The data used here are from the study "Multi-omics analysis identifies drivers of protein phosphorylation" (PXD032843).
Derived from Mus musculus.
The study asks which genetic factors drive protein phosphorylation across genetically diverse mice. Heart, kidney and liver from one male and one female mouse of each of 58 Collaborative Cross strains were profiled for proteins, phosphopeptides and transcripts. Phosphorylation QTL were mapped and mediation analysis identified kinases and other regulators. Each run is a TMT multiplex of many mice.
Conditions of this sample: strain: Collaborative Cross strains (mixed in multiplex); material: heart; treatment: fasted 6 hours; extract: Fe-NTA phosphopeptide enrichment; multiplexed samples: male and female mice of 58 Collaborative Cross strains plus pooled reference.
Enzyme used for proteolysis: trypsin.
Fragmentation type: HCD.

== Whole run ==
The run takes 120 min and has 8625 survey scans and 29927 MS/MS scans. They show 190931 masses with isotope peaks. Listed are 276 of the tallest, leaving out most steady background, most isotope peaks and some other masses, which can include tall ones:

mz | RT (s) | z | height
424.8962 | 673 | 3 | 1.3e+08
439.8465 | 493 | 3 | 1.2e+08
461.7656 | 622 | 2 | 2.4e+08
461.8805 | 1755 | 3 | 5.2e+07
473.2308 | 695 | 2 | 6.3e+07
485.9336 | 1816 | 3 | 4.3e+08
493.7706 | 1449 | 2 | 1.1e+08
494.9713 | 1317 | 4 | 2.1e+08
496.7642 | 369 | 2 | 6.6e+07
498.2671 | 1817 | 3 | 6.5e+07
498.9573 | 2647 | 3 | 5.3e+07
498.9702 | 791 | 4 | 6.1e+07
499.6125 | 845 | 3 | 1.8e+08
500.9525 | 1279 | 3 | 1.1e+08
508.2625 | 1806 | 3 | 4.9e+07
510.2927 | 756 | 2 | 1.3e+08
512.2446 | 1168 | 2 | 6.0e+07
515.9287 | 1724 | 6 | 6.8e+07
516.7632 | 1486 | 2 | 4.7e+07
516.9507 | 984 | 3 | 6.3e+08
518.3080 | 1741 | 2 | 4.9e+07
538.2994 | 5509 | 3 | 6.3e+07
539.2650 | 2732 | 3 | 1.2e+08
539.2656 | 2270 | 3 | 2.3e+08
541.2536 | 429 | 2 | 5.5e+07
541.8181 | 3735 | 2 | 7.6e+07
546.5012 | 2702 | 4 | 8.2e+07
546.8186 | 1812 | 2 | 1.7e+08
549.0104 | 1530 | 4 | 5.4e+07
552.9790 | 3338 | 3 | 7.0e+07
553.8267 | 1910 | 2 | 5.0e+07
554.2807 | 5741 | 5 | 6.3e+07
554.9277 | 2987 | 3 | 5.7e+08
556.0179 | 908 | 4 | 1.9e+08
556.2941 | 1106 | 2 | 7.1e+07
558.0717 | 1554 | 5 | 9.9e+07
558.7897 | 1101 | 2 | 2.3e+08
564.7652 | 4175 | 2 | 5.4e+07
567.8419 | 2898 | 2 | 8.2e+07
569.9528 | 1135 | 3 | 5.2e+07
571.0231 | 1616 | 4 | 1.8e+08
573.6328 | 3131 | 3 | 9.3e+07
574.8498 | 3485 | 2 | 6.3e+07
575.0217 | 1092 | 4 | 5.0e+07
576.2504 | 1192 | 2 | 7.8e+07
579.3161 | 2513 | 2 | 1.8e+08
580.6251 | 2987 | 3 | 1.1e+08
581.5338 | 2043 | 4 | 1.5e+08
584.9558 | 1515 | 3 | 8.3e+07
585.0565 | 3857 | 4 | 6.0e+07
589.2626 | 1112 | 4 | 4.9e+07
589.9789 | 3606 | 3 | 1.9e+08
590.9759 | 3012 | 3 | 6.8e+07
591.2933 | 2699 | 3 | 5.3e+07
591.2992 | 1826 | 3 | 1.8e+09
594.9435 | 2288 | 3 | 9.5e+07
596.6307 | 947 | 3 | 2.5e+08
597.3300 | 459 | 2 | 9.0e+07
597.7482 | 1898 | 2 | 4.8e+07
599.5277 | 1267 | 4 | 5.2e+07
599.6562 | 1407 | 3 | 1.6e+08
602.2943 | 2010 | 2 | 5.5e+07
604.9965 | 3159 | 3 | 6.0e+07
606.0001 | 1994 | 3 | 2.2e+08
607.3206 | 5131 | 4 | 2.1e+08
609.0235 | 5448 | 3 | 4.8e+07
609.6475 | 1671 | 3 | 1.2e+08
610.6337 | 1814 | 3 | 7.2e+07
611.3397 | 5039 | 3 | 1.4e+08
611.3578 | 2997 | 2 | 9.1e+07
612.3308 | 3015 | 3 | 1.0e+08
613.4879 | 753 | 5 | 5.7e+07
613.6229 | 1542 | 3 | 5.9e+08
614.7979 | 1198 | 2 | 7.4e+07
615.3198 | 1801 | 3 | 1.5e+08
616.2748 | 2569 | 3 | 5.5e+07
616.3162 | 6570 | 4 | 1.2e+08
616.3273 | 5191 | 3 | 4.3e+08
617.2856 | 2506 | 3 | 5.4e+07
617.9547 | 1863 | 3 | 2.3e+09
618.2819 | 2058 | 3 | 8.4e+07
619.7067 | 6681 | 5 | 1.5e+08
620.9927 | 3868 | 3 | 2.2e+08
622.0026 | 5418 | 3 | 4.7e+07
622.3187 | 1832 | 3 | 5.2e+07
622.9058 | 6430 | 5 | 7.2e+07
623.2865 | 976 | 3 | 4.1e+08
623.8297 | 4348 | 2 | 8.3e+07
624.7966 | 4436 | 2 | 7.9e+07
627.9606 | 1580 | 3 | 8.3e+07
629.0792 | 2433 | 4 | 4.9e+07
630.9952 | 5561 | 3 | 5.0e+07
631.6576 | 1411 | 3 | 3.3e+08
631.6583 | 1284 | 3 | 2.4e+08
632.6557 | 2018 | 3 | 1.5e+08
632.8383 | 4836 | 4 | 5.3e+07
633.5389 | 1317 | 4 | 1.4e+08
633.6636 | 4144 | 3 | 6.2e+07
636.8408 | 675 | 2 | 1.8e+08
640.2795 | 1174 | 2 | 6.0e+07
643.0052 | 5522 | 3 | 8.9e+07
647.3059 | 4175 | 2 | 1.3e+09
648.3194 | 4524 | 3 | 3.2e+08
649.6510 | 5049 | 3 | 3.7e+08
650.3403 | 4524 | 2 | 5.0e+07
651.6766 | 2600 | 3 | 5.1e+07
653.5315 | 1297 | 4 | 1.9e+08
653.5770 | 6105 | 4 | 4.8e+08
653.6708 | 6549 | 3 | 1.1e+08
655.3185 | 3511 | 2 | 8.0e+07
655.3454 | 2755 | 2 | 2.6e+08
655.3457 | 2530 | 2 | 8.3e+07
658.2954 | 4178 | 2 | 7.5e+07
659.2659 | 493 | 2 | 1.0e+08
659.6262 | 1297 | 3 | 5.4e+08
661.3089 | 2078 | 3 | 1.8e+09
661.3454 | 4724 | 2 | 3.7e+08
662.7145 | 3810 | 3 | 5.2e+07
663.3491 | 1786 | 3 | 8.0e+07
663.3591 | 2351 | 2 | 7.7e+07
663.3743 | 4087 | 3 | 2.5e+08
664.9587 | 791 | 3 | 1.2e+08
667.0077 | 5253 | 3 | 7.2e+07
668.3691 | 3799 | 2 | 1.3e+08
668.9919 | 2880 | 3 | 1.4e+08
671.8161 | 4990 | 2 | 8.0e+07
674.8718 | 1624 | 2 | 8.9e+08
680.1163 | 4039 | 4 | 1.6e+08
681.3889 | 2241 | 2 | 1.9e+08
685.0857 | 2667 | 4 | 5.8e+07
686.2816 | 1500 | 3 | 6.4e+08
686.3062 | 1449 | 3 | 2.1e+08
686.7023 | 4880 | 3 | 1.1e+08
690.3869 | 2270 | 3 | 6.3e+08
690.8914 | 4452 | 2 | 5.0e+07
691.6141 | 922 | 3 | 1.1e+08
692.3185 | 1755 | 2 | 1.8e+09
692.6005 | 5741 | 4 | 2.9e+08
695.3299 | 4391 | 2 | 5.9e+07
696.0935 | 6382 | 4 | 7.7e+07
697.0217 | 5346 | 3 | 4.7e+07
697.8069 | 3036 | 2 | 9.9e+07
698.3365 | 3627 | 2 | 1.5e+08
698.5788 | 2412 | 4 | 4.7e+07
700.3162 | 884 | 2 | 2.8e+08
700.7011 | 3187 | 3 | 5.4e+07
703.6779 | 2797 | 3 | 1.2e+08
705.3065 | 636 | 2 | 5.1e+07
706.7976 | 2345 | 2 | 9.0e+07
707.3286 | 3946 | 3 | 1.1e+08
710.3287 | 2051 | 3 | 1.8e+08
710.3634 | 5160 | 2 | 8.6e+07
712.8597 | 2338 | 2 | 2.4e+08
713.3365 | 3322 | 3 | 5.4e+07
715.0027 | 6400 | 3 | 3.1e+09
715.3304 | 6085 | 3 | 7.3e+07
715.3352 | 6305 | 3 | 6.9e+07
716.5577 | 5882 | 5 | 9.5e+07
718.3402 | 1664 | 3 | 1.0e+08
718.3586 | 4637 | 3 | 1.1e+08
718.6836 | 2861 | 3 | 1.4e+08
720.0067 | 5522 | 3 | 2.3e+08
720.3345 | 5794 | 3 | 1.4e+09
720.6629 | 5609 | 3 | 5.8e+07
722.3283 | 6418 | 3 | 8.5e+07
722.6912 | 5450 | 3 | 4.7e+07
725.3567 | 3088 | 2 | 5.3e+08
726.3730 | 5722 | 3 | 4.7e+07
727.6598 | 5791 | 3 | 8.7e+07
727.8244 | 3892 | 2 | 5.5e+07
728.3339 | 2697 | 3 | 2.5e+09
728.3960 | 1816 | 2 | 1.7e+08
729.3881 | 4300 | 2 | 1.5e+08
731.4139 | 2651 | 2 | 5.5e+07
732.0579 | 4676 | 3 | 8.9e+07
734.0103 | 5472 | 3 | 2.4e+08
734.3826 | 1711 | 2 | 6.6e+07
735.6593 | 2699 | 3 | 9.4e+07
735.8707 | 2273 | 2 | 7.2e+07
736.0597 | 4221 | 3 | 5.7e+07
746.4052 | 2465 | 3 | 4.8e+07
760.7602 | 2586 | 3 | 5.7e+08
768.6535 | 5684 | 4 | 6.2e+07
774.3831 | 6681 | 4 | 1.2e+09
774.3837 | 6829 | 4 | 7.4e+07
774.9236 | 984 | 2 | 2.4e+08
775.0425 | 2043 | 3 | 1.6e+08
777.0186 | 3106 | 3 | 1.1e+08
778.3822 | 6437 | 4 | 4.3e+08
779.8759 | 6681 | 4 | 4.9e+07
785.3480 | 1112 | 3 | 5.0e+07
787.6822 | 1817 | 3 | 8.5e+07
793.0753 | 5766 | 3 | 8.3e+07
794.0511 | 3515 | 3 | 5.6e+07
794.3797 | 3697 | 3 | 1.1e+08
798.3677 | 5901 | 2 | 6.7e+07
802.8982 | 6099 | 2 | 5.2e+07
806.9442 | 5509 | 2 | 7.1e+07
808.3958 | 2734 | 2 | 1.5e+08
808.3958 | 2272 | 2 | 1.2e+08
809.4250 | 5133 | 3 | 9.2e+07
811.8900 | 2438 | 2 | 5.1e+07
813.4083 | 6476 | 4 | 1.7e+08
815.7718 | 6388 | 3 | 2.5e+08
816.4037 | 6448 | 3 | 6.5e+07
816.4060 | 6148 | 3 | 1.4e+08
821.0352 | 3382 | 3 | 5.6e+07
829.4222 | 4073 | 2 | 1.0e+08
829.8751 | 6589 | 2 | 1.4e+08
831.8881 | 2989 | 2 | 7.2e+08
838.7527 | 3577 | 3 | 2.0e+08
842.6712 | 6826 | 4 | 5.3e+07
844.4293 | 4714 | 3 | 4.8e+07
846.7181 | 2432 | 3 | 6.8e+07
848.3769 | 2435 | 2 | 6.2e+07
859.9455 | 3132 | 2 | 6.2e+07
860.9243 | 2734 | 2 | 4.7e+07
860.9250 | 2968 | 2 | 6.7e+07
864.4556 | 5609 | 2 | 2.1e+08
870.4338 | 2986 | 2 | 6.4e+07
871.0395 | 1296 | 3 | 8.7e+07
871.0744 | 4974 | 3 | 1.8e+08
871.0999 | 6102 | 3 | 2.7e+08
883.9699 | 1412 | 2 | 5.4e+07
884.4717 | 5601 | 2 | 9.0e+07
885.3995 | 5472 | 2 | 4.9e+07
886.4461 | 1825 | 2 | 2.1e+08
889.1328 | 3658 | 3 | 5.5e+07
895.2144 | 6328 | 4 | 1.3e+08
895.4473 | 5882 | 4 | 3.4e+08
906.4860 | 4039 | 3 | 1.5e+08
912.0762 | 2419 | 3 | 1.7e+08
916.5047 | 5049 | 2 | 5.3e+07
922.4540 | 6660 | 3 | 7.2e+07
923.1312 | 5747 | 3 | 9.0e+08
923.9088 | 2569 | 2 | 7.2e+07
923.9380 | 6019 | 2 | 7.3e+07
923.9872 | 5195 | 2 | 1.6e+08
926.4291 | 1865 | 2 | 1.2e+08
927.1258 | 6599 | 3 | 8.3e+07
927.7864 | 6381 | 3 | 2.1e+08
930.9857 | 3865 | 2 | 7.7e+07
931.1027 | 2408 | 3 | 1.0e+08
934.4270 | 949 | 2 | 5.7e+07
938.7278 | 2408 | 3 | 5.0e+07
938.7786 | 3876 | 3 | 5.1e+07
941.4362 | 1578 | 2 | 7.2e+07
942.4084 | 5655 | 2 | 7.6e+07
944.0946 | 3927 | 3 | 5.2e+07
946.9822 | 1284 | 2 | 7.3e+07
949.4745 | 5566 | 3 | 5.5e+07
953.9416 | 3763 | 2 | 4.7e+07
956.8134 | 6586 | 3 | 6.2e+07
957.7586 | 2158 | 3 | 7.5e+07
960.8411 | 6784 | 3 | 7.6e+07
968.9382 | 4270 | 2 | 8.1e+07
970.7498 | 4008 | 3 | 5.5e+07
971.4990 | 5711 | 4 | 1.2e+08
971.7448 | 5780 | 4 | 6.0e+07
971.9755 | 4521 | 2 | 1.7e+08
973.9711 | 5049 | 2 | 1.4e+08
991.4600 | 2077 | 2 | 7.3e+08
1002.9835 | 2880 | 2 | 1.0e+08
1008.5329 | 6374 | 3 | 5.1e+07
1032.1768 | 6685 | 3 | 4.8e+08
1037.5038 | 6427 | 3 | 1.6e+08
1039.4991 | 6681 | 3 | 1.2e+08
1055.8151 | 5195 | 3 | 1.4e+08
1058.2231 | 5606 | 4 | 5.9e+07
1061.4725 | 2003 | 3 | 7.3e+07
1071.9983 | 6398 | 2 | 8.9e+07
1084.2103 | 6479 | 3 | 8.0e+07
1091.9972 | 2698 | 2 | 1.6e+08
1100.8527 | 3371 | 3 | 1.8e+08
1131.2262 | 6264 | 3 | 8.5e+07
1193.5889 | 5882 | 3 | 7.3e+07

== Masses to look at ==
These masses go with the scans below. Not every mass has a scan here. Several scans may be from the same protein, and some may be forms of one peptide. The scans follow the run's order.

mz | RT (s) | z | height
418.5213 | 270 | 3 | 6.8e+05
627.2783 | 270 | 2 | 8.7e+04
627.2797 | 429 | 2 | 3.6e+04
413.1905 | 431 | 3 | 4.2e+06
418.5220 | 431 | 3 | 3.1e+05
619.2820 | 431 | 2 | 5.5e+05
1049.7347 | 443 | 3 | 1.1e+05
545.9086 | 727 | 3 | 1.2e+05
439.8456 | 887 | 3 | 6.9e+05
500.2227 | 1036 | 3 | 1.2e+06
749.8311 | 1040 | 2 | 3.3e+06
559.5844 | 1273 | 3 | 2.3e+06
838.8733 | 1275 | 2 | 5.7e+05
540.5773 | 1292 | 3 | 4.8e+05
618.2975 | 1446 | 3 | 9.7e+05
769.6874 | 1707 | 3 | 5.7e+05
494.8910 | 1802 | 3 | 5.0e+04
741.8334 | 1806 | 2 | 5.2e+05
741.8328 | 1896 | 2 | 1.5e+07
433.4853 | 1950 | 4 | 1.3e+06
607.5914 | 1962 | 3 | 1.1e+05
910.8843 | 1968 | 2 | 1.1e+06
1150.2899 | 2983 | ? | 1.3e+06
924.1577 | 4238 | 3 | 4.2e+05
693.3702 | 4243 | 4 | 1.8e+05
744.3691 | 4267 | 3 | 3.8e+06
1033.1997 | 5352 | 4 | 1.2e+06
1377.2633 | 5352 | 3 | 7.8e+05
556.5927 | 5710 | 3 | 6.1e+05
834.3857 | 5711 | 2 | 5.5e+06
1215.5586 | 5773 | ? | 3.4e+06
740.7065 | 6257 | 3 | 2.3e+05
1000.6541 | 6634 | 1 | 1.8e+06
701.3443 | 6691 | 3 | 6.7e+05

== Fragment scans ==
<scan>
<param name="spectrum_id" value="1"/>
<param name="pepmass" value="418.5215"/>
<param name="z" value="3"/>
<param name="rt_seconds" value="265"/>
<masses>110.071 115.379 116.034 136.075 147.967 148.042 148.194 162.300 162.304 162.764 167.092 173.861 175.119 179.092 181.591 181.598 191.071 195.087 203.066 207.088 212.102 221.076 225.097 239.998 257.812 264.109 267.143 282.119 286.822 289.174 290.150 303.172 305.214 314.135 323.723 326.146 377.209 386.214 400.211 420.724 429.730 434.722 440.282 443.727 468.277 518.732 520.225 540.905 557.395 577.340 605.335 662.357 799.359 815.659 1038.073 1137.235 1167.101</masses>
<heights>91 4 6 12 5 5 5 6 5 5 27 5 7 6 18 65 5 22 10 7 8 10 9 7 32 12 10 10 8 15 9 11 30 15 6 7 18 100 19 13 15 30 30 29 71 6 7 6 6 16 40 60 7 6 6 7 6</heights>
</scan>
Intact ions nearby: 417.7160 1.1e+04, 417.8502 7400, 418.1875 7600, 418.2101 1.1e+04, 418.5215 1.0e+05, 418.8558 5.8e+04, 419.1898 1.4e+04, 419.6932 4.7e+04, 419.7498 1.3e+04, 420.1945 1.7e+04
Putative peptide: [TMTpro]-YHGHSM[Oxidation]SD (confident, 99%)
Fragment annotation: 110.071: immonium H, 468.277: b1, 662.357: b3, 605.335: b2, 440.282: a1, 434.722: b5-H2O++, 305.214: whole tag, 443.727: b5++, 167.092: int HG-CO, 195.087: int HG, 400.211: b4++, 577.340: a2, 136.075: immonium Y, 264.109: int GHS-H2O, 303.172: b2++, 203.066: y2-H2O, 221.076: y2, 282.119: int GHS, 225.097: int HS, 207.088: int HS-H2O, 116.034: y1-H2O

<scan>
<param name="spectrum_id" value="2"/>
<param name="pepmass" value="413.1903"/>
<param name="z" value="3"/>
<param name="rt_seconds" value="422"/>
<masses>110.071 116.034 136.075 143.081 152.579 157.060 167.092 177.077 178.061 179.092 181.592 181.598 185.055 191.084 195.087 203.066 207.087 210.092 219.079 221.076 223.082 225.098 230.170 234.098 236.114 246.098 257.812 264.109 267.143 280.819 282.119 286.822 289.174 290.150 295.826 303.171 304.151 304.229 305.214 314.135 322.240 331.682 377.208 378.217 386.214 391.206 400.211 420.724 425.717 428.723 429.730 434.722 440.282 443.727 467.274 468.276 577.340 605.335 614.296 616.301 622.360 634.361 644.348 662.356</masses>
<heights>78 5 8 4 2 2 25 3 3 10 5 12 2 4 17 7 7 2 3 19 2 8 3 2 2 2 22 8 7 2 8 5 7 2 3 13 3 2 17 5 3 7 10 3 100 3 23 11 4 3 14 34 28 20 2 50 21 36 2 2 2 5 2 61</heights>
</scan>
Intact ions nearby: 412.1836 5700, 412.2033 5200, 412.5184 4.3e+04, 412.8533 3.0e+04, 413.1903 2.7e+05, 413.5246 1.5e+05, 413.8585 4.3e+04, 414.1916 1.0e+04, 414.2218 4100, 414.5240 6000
Relative to scan 1, this peptide measures about 15.99 Da lighter. The peaks in common include scan 1's b1, b2, b2++, b3, b4++, b5++ and y2.
Putative peptide: [TMTpro]-YHGHSMSD (probable, 95%)
Fragment annotation: 110.071: immonium H, 662.356: b3, 468.276: b1, 605.335: b2, 434.722: b5-H2O++, 440.282: a1, 167.092: int HG-CO, 400.211: b4++, 577.340: a2, 443.727: b5++, 221.076: y2, 195.087: int HG, 305.214: whole tag, 303.171: b2++, 264.109: int GHS-H2O, 282.119: int GHS, 136.075: immonium Y, 225.098: int HS, 207.087: int HS-H2O, 331.682: b3++, 203.066: y2-H2O, 634.361: a3, 116.034: y1-H2O, 191.084: int SM-CO, 391.206: b4-H2O++, 219.079: int SM, 644.348: b3-H2O

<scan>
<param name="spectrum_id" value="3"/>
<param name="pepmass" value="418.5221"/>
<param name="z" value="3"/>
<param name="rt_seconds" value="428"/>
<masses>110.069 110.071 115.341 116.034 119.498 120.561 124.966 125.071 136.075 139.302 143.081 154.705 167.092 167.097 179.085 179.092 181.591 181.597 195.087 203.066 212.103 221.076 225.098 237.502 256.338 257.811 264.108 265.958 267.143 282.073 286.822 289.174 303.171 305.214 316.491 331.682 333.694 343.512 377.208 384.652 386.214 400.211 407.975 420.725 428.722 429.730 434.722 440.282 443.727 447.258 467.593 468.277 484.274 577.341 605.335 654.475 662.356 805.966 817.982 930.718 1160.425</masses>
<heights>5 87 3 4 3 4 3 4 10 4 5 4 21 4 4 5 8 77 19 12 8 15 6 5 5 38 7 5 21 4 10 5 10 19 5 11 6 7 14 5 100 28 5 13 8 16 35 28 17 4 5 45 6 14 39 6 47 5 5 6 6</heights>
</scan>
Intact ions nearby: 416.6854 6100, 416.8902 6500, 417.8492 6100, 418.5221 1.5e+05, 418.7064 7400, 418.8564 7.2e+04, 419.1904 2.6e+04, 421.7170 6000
The same precursor as scan 1, but 3 min later. Recurring here: that scan's b1, b2, b2++, b3, b4++, b5++ and y2.
Putative peptide: [TMTpro]-YHGHSM[Oxidation]SD (confident, 98%)
Fragment annotation: 110.071: immonium H, 662.356: b3, 468.277: b1, 605.335: b2, 434.722: b5-H2O++, 400.211: b4++, 440.282: a1, 167.092: int HG-CO, 195.087: int HG, 305.214: whole tag, 443.727: b5++, 221.076: y2, 577.341: a2, 203.066: y2-H2O, 331.682: b3++, 303.171: b2++, 136.075: immonium Y, 225.098: int HS, 116.034: y1-H2O

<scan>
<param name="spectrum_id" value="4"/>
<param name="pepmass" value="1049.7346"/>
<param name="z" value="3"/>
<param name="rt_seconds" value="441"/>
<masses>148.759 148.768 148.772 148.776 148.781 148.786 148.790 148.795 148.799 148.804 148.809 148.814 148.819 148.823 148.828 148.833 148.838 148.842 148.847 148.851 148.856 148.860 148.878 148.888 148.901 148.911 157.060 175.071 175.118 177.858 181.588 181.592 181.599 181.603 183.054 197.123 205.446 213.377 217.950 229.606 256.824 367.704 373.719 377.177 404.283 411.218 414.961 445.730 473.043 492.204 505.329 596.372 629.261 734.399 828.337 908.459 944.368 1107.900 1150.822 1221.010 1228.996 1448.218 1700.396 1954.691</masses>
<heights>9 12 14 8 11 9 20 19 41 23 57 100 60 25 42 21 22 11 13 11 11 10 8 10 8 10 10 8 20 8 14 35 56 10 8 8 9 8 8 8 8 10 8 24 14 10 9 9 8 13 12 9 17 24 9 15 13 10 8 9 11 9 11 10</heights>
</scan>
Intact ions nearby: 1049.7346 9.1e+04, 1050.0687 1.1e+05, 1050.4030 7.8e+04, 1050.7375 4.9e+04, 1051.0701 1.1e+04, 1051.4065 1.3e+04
Putative peptide: [TMTpro]-VTNDSSS[Phospho]SSSSSSSDSDSDGEEHDSDR (unlikely, 20%) or [TMTpro]-VTNDSSSS[Phospho]SSSSSSDSDSDGEEHDSDR (unlikely, 15%) or [TMTpro]-VTNDSSSSS[Phospho]SSSSSDSDSDGEEHDSDR (unlikely, 10%) or [TMTpro]-VTNDSSSSSS[Phospho]SSSSDSDSDGEEHDSDR (unlikely, 5%)
The fragments leave the site open.
Fragment annotation under the best match: 377.177: y3, 734.399: b4, 175.118: y1, 629.261: y5, 908.459: b6, 404.283: b1, 944.368: y8, 492.204: y4, 505.329: b2

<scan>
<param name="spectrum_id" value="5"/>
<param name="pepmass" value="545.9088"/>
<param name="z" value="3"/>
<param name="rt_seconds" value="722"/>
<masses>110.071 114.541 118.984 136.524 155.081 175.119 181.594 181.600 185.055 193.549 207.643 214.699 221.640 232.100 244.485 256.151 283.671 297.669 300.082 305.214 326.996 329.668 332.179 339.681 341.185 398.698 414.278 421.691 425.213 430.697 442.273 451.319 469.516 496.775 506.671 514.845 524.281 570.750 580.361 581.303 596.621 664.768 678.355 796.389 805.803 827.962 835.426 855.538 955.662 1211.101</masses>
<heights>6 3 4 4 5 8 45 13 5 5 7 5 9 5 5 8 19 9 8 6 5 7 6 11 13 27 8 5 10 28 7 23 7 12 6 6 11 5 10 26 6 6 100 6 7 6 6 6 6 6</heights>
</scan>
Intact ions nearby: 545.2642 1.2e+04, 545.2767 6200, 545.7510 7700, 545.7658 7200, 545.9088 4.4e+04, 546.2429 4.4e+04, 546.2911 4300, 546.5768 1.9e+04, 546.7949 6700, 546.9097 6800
Putative peptide: [TMTpro]-HS[Phospho]M[Oxidation]SDPGVSYR (probable, 95%)
Fragment annotation: 678.355: y6, 430.697: b5-H3PO4++, 581.303: y5, 339.681: y6++, 524.281: y4, 425.213: y3, 221.640: b1++, 256.151: b2-H3PO4++, 414.278: a1, 175.119: y1, 442.273: b1, 329.668: b3-H3PO4++, 305.214: whole tag, 110.071: immonium H, 155.081: int PG

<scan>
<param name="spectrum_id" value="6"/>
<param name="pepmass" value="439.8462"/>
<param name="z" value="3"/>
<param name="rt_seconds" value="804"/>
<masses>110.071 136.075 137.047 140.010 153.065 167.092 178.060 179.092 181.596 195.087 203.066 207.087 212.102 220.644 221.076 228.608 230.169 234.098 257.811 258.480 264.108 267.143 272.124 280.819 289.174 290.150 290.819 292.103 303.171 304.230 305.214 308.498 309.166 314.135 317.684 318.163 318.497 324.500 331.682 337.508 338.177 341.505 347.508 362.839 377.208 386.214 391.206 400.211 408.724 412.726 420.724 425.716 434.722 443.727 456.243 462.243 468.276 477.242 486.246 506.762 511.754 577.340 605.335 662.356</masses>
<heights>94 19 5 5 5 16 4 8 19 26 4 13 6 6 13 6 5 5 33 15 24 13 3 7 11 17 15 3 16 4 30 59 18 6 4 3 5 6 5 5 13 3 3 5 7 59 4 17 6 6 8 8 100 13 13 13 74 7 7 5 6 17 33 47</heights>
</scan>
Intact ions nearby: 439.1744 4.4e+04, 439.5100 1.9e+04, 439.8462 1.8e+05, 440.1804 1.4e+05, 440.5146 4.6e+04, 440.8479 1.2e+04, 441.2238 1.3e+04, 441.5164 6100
Relative to scan 2, the neutral mass is about 79.97 Da heavier. Recurring here: that scan's b1, b2, b2++, b3, b3++, b4++ and y2.
Putative peptide: [TMTpro]-YHGHS[Phospho]MSD (probable, 85%) or [TMTpro]-YHGHSMS[Phospho]D (unlikely, 10%)
The fragments leave the site open.
Fragment annotation under the best match: 434.722: b5-H3PO4++, 110.071: immonium H, 468.276: b1, 662.356: b3, 605.335: b2, 305.214: whole tag, 195.087: int HG, 136.075: immonium Y, 400.211: b4++, 577.340: a2, 167.092: int HG-CO, 303.171: b2++, 221.076: y2, 331.682: b3++, 203.066: y2-H2O, 391.206: b4-H2O++

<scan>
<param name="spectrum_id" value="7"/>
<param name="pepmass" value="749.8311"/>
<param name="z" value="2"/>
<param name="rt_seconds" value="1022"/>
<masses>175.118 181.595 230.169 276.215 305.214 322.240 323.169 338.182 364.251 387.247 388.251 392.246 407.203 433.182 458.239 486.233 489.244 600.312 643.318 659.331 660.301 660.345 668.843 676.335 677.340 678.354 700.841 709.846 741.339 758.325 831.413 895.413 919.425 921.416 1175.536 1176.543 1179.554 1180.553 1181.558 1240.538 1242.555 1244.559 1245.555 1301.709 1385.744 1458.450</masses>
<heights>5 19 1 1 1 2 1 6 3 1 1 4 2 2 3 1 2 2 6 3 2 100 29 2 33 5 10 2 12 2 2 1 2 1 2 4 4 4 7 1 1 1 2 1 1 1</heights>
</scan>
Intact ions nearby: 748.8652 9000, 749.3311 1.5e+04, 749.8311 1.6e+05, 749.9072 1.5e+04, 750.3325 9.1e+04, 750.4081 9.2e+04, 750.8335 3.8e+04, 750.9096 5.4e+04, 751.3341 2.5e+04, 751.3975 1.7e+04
Putative peptide: [TMTpro]-SM[Oxidation]SDPGVS[Phospho]YR (confident, 99%)
Fragment annotation: 660.345: y6-H3PO4, 677.340: b4-CH4SO, 741.339: b4, 700.841: precursor-H3PO4++, 338.182: y2, 175.118: y1, 392.246: b1, 364.251: a1, 831.413: b6-CH4SO, 758.325: y6, 407.203: y3-H3PO4, 895.413: b6, 305.214: whole tag

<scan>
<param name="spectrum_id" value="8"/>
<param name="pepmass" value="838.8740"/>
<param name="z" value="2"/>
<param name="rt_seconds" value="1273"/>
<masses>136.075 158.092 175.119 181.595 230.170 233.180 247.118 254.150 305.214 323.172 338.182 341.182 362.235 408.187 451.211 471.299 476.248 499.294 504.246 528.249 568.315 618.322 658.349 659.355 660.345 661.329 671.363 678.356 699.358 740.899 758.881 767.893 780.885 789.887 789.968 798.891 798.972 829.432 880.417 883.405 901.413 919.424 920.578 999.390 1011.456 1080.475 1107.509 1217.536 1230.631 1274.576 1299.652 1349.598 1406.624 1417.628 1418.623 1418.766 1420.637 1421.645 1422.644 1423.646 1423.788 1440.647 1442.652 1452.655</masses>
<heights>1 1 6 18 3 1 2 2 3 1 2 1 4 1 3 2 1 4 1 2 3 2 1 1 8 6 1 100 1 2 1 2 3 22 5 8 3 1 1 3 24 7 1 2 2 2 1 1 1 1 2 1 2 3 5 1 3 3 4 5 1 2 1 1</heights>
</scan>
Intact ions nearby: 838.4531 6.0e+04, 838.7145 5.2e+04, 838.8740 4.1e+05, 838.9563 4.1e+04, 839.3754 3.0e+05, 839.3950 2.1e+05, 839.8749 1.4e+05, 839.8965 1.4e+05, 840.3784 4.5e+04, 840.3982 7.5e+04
Putative peptide: [TMTpro]-GHS[Phospho]MSDPGVSYR (confident, 99%)
Fragment annotation: 678.356: y6, 901.413: b6-H3PO4, 789.887: precursor-H3PO4++, 660.345: y6-H2O, 661.329: y6-NH3, 175.119: y1, 499.294: b2, 362.235: b1, 568.315: b3-H3PO4, 451.211: b6-H3PO4++, 305.214: whole tag, 1080.475: y10-H3PO4, 471.299: a2, 999.390: b6, 338.182: y2, 528.249: b8-H3PO4++, 254.150: int PGV, 1011.456: y9, 1217.536: y11-H3PO4, 880.417: y8, 699.358: b4-H3PO4, 341.182: int PGVS, 136.075: immonium Y, 504.246: int PGVSY, 158.092: y1-NH3, 408.187: y3-NH3

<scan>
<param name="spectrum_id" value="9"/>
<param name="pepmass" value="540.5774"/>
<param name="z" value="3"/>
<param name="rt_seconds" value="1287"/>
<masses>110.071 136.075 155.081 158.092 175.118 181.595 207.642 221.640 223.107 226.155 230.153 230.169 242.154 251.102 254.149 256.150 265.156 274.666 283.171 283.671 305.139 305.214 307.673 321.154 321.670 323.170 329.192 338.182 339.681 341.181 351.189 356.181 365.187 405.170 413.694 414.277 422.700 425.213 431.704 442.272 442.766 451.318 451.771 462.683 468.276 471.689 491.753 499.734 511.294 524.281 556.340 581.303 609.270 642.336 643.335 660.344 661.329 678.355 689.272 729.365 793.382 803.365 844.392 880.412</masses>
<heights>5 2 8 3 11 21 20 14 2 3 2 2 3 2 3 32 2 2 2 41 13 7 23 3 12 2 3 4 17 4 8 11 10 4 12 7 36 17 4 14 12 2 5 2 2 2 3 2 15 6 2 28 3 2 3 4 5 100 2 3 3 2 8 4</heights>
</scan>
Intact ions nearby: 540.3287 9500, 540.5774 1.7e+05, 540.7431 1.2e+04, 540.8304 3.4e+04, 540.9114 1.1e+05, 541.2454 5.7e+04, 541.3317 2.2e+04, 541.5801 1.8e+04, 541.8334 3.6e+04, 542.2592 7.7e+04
Compared with scan 5, this peptide measures about 15.99 Da lighter. The peaks in common include scan 5's b1, b1++, y1, y3, y4, y5, y6 and y6++.
Putative peptide: [TMTpro]-HS[Phospho]MSDPGVSYR (confident, 99%)
Fragment annotation: 678.355: y6, 422.700: b5-H3PO4++, 256.150: b2-H3PO4++, 581.303: y5, 339.681: y6++, 425.213: y3, 511.294: b2-H3PO4, 221.640: b1++, 442.272: b1, 305.139: b2++, 321.670: b3-H3PO4++, 175.118: y1, 365.187: b4-H3PO4++, 844.392: b5-H3PO4, 155.081: int PG, 414.277: a1, 305.214: whole tag, 524.281: y4, 110.071: immonium H, 661.329: y6-NH3, 431.704: y8-H2O++, 880.412: y8, 660.344: y6-H2O, 405.170: b4-H2O++, 338.182: y2, 341.181: int PGVS, 321.154: y2-NH3, 609.270: b2, 158.092: y1-NH3, 793.382: y7, 254.149: int PGV, 729.365: b4-H3PO4, 223.107: int SY-CO, 462.683: b5-H2O++, 471.689: b5++, 251.102: int SY, 642.336: b3-H3PO4, 136.075: immonium Y, 499.734: b7-H3PO4++

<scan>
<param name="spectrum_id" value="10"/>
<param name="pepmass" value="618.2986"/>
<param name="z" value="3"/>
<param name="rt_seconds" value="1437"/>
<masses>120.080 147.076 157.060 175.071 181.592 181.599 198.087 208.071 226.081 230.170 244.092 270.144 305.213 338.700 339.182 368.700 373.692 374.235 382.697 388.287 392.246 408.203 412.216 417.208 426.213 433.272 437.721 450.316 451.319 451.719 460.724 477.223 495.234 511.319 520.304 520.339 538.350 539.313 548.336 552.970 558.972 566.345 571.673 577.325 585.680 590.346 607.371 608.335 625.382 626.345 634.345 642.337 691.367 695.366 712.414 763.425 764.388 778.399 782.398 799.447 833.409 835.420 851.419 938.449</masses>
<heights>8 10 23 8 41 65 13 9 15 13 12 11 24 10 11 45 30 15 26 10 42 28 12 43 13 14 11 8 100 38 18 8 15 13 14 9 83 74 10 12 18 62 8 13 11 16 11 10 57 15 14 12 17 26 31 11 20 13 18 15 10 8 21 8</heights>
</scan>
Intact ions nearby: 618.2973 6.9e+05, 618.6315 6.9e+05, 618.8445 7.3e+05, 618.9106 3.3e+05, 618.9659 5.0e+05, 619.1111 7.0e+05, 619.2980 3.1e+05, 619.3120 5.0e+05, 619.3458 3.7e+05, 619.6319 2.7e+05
Putative peptide: [TMTpro]-GASGGGSGGDS[Phospho]LDK[TMTpro] (probable, 85%)
Fragment annotation: 451.319: y1, 566.345: y2, 305.213: whole tag, 691.367: b6, 634.345: b5, 433.272: b2, 520.304: b3, 577.325: b4, 778.399: b7, 548.336: y2-H2O, 835.420: b8
Likely co-fragmented peptide: [TMTpro]-SFSS[Phospho]SSSSSSSK[TMTpro], charge 3, m/z 618.30; its peaks: 538.350: y2, 539.313: b2, 625.382: y3, 626.345: b3, 712.414: y4, 799.447: y5

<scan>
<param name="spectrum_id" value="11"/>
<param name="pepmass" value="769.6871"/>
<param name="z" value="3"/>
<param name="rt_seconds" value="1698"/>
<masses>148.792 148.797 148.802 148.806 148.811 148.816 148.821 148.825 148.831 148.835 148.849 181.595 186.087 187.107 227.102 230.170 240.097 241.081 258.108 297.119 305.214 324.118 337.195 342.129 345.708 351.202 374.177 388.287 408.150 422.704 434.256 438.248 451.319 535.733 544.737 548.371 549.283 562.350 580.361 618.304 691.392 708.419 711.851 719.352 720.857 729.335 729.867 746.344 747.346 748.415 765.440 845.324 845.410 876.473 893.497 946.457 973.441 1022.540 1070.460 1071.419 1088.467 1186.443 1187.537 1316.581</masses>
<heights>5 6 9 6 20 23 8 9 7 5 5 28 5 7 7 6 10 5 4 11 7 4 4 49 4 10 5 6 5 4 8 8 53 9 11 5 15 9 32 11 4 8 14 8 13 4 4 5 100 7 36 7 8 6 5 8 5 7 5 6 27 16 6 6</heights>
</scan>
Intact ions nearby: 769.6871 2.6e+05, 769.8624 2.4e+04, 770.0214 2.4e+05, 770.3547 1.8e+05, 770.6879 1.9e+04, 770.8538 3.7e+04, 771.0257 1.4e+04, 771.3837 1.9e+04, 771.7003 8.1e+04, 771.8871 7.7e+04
Putative peptide: [TMTpro]-EDS[Phospho]EPEDVEQGQEK[TMTpro] (confident, 99%)
Fragment annotation: 747.346: b4-H3PO4, 451.319: y1, 342.129: int PED, 765.440: y4, 580.361: y2, 1088.467: b7-H3PO4, 1186.443: b7, 549.283: b2, 618.304: b3-H3PO4, 240.097: int EQ-H2O, 562.350: y2-H2O, 434.256: b1, 438.248: y5-H2O++, 708.419: y3, 305.214: whole tag, 1022.540: y6, 227.102: int EP, 845.324: b4, 748.415: y4-NH3, 876.473: y5-NH3, 1316.581: b9-H3PO4, 1071.419: b6, 1187.537: b8-H3PO4, 893.497: y5, 186.087: int QG, 973.441: b6-H3PO4, 345.708: y3-H2O++, 324.118: int PED-H2O, 258.108: int EQ, 691.392: y3-NH3

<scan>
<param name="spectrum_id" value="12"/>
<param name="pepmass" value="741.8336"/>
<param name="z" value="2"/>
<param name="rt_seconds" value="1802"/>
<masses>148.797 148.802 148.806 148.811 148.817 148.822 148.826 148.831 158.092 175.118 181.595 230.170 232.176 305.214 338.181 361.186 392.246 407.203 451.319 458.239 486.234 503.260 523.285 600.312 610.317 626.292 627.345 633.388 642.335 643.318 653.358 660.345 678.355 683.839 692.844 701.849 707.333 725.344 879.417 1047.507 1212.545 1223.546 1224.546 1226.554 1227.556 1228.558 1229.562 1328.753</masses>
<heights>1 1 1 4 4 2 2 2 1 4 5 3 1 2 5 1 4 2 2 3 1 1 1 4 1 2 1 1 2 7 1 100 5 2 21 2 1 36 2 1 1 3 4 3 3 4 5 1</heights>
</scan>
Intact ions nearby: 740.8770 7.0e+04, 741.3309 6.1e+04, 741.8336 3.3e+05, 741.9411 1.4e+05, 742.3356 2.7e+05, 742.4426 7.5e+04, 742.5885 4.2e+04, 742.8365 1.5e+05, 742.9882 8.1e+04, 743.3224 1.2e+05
Against scan 7, this peptide measures about 15.99 Da lighter. Recurring here: scan 7's b1, y1 and y2. Shifted by that mass: scan 7's b4 to 725.344, b6 to 879.417.
Putative peptide: [TMTpro]-SMSDPGVS[Phospho]YR (confident, 99%)
Fragment annotation: 660.345: y6-H3PO4, 725.344: b4, 692.844: precursor-H3PO4++, 338.181: y2, 392.246: b1, 175.118: y1, 305.214: whole tag, 879.417: b6, 407.203: y3-H3PO4, 707.333: b4-H2O, 523.285: b2, 1047.507: b8-H3PO4, 610.317: b3, 158.092: y1-NH3

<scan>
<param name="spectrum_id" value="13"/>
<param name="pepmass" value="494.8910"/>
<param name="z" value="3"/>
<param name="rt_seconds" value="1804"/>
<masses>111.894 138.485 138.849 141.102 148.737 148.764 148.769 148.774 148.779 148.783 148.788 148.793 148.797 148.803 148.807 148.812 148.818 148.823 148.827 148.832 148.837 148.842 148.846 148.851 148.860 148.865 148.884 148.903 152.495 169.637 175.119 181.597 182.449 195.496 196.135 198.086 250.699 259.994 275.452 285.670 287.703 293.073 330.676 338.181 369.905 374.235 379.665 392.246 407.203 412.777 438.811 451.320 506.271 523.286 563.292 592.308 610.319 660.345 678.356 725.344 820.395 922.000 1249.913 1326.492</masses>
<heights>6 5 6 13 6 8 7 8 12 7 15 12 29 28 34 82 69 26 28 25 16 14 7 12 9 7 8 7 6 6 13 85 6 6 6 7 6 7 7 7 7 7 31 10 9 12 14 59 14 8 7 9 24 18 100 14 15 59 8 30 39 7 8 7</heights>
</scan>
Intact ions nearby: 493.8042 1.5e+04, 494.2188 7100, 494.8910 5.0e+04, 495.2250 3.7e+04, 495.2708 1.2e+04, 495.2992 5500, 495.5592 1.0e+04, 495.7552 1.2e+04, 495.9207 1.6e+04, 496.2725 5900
Same neutral mass as scan 12, at another charge and at about the same time. Shared peaks include scan 12's b1, b2, b3, b4, y1 and y2.
Putative peptide: [TMTpro]-SMSDPGVS[Phospho]YR (confident, 99%)
Fragment annotation: 563.292: y5-H3PO4, 392.246: b1, 660.345: y6-H3PO4, 330.676: y6-H3PO4++, 725.344: b4, 506.271: y4-H3PO4, 523.286: b2, 610.319: b3, 592.308: b3-H2O, 407.203: y3-H3PO4, 379.665: y6++, 175.119: y1, 338.181: y2

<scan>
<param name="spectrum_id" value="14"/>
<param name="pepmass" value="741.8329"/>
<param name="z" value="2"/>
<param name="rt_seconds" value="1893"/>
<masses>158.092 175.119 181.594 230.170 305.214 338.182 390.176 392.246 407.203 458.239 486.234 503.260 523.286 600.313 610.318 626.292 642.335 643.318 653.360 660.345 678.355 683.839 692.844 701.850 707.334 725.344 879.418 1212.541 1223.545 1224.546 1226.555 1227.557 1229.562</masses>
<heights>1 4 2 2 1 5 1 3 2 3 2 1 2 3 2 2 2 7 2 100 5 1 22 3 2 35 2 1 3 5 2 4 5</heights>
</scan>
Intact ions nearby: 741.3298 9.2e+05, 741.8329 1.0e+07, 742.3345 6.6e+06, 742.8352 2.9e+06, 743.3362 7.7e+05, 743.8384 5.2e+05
Same neutral mass as scan 13, at another charge. Shared peaks include scan 13's b1, b2, b3, b4, y1 and y2.
Putative peptide: [TMTpro]-SMSDPGVS[Phospho]YR (confident, 99%)
Fragment annotation: 660.345: y6-H3PO4, 725.344: b4, 692.844: precursor-H3PO4++, 338.182: y2, 175.119: y1, 392.246: b1, 610.318: b3, 879.418: b6, 523.286: b2, 707.334: b4-H2O, 407.203: y3-H3PO4, 305.214: whole tag, 158.092: y1-NH3

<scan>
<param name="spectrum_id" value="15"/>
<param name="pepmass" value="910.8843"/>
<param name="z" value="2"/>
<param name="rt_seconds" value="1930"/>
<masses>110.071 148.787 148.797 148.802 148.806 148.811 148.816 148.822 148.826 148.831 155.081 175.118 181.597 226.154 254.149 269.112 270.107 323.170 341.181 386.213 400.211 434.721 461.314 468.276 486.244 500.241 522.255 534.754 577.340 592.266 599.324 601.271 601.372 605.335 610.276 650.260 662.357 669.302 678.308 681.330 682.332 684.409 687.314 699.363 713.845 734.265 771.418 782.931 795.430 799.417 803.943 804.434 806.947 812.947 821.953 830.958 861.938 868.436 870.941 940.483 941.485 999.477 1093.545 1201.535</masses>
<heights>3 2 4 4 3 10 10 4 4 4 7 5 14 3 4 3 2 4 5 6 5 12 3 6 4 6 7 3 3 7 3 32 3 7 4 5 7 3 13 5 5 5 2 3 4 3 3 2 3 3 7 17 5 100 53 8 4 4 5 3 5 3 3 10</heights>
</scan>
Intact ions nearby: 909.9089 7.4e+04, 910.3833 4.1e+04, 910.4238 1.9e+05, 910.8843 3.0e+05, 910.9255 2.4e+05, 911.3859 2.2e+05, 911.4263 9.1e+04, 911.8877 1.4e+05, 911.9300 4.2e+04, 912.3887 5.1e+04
Relative to scan 6, the neutral mass is about 503.24 Da heavier. Recurring here: that scan's b1, b2 and b3.
Putative peptide: [TMTpro]-YHGHS[Phospho]MSDPGVSY (confident, 98%)
Fragment annotation: 601.271: b8-H3PO4++, 678.308: b10-H3PO4++, 1201.535: b8-H3PO4, 605.335: b2, 662.357: b3, 522.255: y5, 500.241: b6-H3PO4++, 468.276: b1, 650.260: b8++, 341.181: int PGVS, 254.149: int PGV, 868.436: b5-H3PO4, 577.340: a2, 269.112: y2, 771.418: a4, 110.071: immonium H, 799.417: b4, 999.477: b6-H3PO4, 270.107: int DPG

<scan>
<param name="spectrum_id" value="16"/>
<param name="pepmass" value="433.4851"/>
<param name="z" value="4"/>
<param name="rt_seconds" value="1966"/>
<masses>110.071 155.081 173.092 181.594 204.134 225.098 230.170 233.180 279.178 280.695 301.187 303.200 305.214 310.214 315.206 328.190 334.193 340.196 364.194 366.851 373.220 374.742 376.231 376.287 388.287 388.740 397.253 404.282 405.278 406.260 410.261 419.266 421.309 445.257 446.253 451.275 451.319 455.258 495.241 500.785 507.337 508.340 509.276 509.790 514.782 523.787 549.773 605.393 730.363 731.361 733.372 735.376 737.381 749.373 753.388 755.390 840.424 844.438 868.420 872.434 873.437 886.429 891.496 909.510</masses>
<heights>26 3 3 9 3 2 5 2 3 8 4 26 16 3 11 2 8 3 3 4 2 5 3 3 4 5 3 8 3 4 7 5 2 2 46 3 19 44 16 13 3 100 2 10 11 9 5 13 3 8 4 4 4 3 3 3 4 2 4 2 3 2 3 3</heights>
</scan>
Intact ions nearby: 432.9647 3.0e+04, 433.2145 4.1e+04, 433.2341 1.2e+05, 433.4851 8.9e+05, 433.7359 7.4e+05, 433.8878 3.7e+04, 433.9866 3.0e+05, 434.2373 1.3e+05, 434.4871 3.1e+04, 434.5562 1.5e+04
Putative peptide: [TMTpro]-VRS[Phospho]FDHPGK[TMTpro] (confident, 99%)
Fragment annotation: 508.340: y2, 446.253: b5-H3PO4++, 303.200: y3++, 110.071: immonium H, 451.319: y1, 305.214: whole tag, 495.241: b5++, 605.393: y3, 514.782: b6-H3PO4++, 315.206: b3-H3PO4++, 404.282: b1, 280.695: b2++, 388.740: b4-H3PO4++, 364.194: b3++, 376.287: a1, 155.081: int PG, 891.496: b5-H3PO4

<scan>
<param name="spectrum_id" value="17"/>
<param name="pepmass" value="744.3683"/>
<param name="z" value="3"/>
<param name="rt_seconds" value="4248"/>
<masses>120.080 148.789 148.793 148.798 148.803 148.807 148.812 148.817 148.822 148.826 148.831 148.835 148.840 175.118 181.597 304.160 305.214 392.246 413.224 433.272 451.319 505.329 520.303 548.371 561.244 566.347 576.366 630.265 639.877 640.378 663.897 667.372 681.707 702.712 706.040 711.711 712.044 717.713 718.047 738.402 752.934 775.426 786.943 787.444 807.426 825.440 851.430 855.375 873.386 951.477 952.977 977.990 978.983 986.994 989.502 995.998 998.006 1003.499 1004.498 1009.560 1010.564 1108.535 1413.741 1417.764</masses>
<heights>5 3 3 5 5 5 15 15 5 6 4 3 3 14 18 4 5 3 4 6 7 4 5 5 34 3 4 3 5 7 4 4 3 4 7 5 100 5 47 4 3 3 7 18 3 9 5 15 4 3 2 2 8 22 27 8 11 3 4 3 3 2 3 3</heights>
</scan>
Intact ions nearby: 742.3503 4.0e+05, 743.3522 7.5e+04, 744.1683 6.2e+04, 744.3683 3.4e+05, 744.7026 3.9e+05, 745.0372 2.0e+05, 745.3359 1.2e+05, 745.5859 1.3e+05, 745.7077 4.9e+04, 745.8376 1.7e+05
Putative peptide: [TMTpro]-QSFASLALRPQS[Phospho]PC[Carbamidomethyl]ER (confident, 99%)
Fragment annotation: 561.244: y4, 855.375: y7-H3PO4, 175.118: y1, 825.440: b5, 786.943: b12-H3PO4++, 640.378: b9++ M+1, 433.272: b1, 520.303: b2, 639.877: b9++, 120.080: immonium F, 711.711: precursor-H3PO4+++, 305.214: whole tag, 304.160: y2, 667.372: b3, 738.402: b4, 630.265: y5-H3PO4, 807.426: b5-H2O, 1010.564: b7 M+1, 1009.560: b7

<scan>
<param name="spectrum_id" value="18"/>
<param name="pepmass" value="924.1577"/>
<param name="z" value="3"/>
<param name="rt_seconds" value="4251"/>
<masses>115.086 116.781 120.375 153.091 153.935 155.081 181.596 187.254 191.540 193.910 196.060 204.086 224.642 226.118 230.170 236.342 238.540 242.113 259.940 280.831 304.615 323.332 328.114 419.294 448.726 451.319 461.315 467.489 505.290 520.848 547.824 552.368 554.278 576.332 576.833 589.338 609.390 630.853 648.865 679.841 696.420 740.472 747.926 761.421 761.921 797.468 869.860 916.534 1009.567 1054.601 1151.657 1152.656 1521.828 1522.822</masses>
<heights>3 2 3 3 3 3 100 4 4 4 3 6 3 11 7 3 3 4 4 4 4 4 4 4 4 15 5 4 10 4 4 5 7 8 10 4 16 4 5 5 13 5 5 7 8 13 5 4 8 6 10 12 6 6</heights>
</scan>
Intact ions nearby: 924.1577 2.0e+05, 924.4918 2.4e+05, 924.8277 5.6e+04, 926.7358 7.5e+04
Putative peptide: [TMTpro]-RPLS[Phospho]GPDVSTPQPGSLTSGTK[TMTpro] (confident, 98%)
Fragment annotation: 609.390: y3, 451.319: y1, 797.468: y5, 696.420: y4, 1152.656: y9 M+1, 1151.657: y9, 576.833: y9++ M+1, 505.290: b7-H3PO4++, 576.332: y9++, 761.921: b12-H3PO4++ M+1, 1009.567: b7-H3PO4, 554.278: b7++, 761.421: b12-H3PO4++, 1054.601: y8, 1522.822: b12-H3PO4 M+1, 1521.828: b12-H3PO4, 740.472: b4-H3PO4, 648.865: b10-H3PO4++, 552.368: y2, 461.315: b1, 242.113: int PGS

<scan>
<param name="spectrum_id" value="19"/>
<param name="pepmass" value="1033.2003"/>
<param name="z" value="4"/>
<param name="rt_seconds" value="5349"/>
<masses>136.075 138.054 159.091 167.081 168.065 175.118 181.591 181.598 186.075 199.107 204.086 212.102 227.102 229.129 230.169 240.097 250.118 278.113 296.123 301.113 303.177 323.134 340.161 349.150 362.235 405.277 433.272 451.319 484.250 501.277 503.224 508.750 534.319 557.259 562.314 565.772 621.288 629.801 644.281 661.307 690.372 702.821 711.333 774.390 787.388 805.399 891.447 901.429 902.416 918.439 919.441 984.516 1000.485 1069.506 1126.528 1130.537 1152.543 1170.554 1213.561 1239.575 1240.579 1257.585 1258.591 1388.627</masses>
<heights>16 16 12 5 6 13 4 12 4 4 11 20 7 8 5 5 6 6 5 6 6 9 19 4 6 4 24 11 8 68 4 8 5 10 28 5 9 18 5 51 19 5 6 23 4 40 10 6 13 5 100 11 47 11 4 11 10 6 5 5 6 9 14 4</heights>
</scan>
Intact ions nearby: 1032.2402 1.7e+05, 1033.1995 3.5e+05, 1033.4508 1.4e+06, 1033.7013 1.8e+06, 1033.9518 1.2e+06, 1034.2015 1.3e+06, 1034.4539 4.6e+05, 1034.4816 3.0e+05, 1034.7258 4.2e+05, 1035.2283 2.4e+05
Putative peptide: [TMTpro]-GAEQDNPNQYSWGENYAASSGLMSTS[Phospho]PELC[Carbamidomethyl]PTQR (probable, 95%)
Fragment annotation: 919.441: b6, 501.277: y4, 661.307: y5, 1000.485: y8, 805.399: b5, 562.314: b3, 433.272: b2, 774.390: y6, 212.102: int NP, 690.372: b4, 340.161: int PNQ, 136.075: immonium Y, 1258.591: b9, 902.416: b6-NH3, 175.118: y1, 159.091: immonium W, 1069.506: y9-H3PO4, 1130.537: b8, 891.447: a6, 1257.585: y11-H3PO4, 484.250: y4-NH3, 227.102: int PE, 301.113: int GEN, 362.235: b1, 278.113: int NY, 901.429: b6-H2O, 1170.554: y10-H3PO4, 250.118: int NY-CO, 303.177: y2, 1240.579: b9-H2O, 644.281: y5-NH3, 534.319: a3, 787.388: b5-H2O, 349.150: int NYA, 405.277: a2, 1388.627: y12-H3PO4, 503.224: int PNQY, 199.107: int PT

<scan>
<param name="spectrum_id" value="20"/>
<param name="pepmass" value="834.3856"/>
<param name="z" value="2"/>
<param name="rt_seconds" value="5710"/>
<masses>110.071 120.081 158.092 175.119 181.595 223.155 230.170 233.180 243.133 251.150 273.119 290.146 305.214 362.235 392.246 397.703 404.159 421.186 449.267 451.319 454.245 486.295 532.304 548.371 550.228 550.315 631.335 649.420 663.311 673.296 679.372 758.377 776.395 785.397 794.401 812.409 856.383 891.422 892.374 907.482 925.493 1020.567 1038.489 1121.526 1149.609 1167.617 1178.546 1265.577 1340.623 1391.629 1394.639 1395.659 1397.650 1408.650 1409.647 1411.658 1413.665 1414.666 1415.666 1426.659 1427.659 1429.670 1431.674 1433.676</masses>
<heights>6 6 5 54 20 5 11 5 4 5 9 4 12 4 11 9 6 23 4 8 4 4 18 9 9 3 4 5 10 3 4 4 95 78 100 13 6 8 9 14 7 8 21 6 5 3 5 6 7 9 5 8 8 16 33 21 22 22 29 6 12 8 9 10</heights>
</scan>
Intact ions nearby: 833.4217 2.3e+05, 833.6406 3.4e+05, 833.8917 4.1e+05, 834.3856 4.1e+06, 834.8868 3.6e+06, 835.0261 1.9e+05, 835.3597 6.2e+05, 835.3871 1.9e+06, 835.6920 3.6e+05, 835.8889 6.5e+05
Putative peptide: [TMTpro]-SGT[Phospho]FDLLEMDR (confident, 99%)
Fragment annotation: 794.401: b5-H3PO4, 776.395: y6, 785.397: precursor-H3PO4++, 175.119: y1, 421.186: y3, 1038.489: y8, 532.304: b3-H3PO4, 907.482: b6-H3PO4, 305.214: whole tag, 392.246: b1, 663.311: y5, 273.119: y2-NH3, 550.228: y4, 892.374: b5, 891.422: y7, 1020.567: b7-H3PO4, 404.159: y3-NH3, 120.081: immonium F, 1121.526: y9-H3PO4, 158.092: y1-NH3, 1178.546: y10-H3PO4, 1149.609: b8-H3PO4, 449.267: b2, 290.146: y2, 679.372: b4-H3PO4, 243.133: int LE

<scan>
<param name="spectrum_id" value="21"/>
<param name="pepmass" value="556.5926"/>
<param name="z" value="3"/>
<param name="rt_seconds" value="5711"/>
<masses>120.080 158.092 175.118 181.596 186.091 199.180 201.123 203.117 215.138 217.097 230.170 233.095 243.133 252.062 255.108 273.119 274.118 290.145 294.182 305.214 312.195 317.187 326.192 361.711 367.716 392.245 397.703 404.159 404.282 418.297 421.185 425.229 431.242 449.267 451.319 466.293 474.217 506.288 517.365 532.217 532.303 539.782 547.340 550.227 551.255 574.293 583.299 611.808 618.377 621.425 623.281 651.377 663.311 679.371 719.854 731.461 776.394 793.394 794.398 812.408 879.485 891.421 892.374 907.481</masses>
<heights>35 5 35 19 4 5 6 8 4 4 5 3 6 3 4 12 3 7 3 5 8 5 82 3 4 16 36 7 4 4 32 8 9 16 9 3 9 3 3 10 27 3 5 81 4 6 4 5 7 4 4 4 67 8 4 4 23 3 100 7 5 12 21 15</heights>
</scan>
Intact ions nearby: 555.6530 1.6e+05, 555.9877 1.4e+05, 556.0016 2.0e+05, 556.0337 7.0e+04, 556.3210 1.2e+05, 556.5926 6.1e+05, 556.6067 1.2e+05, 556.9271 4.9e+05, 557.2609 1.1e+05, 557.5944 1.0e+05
The same neutral mass as scan 20, at another charge and at about the same time. Recurring here: that scan's b5, y1, y2, y3, y4, y5, y6 and y7.
Putative peptide: [TMTpro]-SGT[Phospho]FDLLEMDR (confident, 99%)
Fragment annotation: 794.398: b5-H3PO4, 550.227: y4, 663.311: y5, 175.118: y1, 120.080: immonium F, 421.185: y3, 532.303: b3-H3PO4, 776.394: y6, 892.374: b5, 449.267: b2, 392.245: b1, 907.481: b6-H3PO4, 273.119: y2-NH3, 891.421: y7, 532.217: y4-H2O, 679.371: b4-H3PO4, 404.159: y3-NH3, 290.145: y2, 243.133: int LE, 305.214: whole tag, 158.092: y1-NH3, 215.138: int LE-CO

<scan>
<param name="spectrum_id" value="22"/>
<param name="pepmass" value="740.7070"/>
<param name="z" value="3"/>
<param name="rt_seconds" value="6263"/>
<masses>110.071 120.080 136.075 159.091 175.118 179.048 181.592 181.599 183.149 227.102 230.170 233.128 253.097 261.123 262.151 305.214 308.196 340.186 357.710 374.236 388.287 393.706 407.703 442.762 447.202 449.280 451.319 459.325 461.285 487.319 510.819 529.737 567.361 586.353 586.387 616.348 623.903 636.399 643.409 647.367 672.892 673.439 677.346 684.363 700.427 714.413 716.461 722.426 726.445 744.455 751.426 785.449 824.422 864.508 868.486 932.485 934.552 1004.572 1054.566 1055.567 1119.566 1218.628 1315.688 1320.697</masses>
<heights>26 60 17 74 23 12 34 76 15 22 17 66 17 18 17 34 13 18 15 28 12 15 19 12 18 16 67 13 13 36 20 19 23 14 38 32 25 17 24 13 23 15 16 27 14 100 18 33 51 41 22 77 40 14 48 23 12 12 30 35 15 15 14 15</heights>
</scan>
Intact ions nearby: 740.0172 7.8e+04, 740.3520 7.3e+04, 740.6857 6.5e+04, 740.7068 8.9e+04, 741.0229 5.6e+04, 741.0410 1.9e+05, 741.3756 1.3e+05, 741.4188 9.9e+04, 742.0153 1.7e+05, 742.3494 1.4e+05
Putative peptide: [TMTpro]-S[Phospho]LVGTPYWM[Oxidation]APELISR (confident, 99%)
Fragment annotation: 714.413: y6, 785.449: y7, 159.091: immonium W, 868.486: y8-CH4SO, 744.455: b5-H3PO4, 824.422: b5-H2O, 586.387: b3-H3PO4, 487.319: b2-H3PO4, 1055.567: y9-CH4SO M+1, 305.214: whole tag, 1054.566: y9-CH4SO, 684.363: b3, 643.409: b4-H3PO4, 175.118: y1, 932.485: y8, 340.186: int PEL, 447.202: int PYW, 262.151: y2, 136.075: immonium Y, 357.710: y6++, 1004.572: b7-H3PO4

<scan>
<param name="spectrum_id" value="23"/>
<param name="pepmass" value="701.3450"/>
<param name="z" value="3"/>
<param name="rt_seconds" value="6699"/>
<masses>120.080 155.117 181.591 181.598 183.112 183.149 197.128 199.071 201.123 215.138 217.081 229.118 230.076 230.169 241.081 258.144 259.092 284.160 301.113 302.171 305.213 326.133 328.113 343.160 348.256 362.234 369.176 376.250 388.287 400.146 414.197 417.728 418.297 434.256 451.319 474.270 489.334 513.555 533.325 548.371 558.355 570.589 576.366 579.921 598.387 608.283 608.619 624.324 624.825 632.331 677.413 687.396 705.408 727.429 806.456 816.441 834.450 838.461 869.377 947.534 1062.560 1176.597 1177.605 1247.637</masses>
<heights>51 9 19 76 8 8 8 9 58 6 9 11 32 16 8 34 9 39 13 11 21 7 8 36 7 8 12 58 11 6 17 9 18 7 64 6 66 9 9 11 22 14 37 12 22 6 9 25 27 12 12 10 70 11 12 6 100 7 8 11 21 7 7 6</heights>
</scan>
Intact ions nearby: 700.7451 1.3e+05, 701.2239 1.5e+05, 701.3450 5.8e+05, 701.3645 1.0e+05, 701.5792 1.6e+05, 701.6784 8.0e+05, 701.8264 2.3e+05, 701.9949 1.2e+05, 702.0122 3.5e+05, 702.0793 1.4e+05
Putative peptide: [TMTpro]-AISEELDNALNDITS[Phospho]L (probable, 90%) or [TMTpro]-AISEELDNALNDIT[Phospho]SL (unlikely, 10%)
The fragments leave the site open.
Fragment annotation under the best match: 834.450: b5, 705.408: b4, 489.334: b2, 201.123: y2-H3PO4, 376.250: b1, 576.366: b3, 343.160: int LDN, 558.355: b3-H2O, 305.213: whole tag, 1062.560: b7, 414.197: int LDNA, 301.113: int DNA, 806.456: a5, 677.413: a4, 548.371: a3, 302.171: y3-H3PO4, 947.534: b6, 687.396: b4-H2O, 1177.605: b8 M+1, 1176.597: b8, 348.256: a1, 1247.637: b9, 816.441: b5-H2O, 400.146: y3

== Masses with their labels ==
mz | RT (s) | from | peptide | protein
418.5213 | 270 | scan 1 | [TMTpro]-YHGHSM[Oxidation]SD | Pdha1 (or a close relative)
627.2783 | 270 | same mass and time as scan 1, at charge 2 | [TMTpro]-YHGHSM[Oxidation]SD | Pdha1 (or a close relative)
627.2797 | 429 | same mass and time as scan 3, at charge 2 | [TMTpro]-YHGHSM[Oxidation]SD | Pdha1 (or a close relative)
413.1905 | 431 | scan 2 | [TMTpro]-YHGHSMSD | Pdha1 (or a close relative)
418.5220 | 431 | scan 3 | [TMTpro]-YHGHSM[Oxidation]SD | Pdha1 (or a close relative)
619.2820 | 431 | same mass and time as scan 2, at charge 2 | [TMTpro]-YHGHSMSD | Pdha1 (or a close relative)
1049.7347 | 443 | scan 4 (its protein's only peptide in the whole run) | [TMTpro]-VTNDSSS[Phospho]SSSSSSSDSDSDGEEHDSDR (only a guess) | Ndufv3, if the peptide is right (rests on one peptide)
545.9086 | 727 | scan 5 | [TMTpro]-HS[Phospho]M[Oxidation]SDPGVSYR | Pdha1
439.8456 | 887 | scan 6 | [TMTpro]-YHGHS[Phospho]MSD (site uncertain) | Pdha1 (or a close relative)
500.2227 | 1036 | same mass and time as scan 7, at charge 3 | [TMTpro]-SM[Oxidation]SDPGVS[Phospho]YR | Pdha1
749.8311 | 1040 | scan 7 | [TMTpro]-SM[Oxidation]SDPGVS[Phospho]YR | Pdha1
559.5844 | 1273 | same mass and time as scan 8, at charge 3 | [TMTpro]-GHS[Phospho]MSDPGVSYR | Pdha1
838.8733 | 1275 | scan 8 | [TMTpro]-GHS[Phospho]MSDPGVSYR | Pdha1
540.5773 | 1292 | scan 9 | [TMTpro]-HS[Phospho]MSDPGVSYR | Pdha1
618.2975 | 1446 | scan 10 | [TMTpro]-GASGGGSGGDS[Phospho]LDK[TMTpro] | Pank4
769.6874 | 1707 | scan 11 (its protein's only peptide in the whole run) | [TMTpro]-EDS[Phospho]EPEDVEQGQEK[TMTpro] | Mdn1 (rests on one peptide)
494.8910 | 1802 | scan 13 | [TMTpro]-SMSDPGVS[Phospho]YR | Pdha1
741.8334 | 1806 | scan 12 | [TMTpro]-SMSDPGVS[Phospho]YR | Pdha1
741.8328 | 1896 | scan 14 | [TMTpro]-SMSDPGVS[Phospho]YR | Pdha1
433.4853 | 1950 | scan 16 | [TMTpro]-VRS[Phospho]FDHPGK[TMTpro] | Pank4
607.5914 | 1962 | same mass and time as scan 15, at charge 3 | [TMTpro]-YHGHS[Phospho]MSDPGVSY | Pdha1
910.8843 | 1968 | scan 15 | [TMTpro]-YHGHS[Phospho]MSDPGVSY | Pdha1
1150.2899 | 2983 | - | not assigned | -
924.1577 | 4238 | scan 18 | [TMTpro]-RPLS[Phospho]GPDVSTPQPGSLTSGTK[TMTpro] | Pak4
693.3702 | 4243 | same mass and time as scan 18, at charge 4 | [TMTpro]-RPLS[Phospho]GPDVSTPQPGSLTSGTK[TMTpro] | Pak4
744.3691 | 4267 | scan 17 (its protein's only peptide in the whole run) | [TMTpro]-QSFASLALRPQS[Phospho]PC[Carbamidomethyl]ER | Ank3 (rests on one peptide)
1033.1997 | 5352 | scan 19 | [TMTpro]-GAEQDNPNQYSWGENYAASSGLMSTS[Phospho]PELC[Carbamidomethyl]PTQR | Pank4
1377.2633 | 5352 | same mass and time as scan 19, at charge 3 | [TMTpro]-GAEQDNPNQYSWGENYAASSGLMSTS[Phospho]PELC[Carbamidomethyl]PTQR | Pank4
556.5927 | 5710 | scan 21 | [TMTpro]-SGT[Phospho]FDLLEMDR | Pank4
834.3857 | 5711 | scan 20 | [TMTpro]-SGT[Phospho]FDLLEMDR | Pank4
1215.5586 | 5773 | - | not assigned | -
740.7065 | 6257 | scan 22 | [TMTpro]-S[Phospho]LVGTPYWM[Oxidation]APELISR | Pak4
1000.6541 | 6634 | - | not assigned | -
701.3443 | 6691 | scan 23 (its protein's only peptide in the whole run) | [TMTpro]-AISEELDNALNDITS[Phospho]L (site uncertain) | Tpm2 (rests on one peptide)

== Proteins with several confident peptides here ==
- Scans 1, 2, 3, 5, 6, 7, 8, 9, 12, 13, 14 and 15: 5 peptides of Pyruvate dehydrogenase E1 component subunit alpha, somatic form, mitochondrial (Pdha1, P35486). These scans cover residues 289-302 of its 390 residues. 1 of the peptides could also come from a close relative.
- Scans 10, 16, 19, 20 and 21: 4 peptides of 4'-phosphopantetheine phosphatase (Pank4, Q80YV4). These scans cover residues 5-18, 61-69, 368-401 and 404-414 of its 820 residues.
- Scans 18 and 22: 2 peptides of Serine/threonine-protein kinase PAK 4 (Pak4, Q8BTW9). These scans cover residues 178-198 and 476-491 of its 593 residues.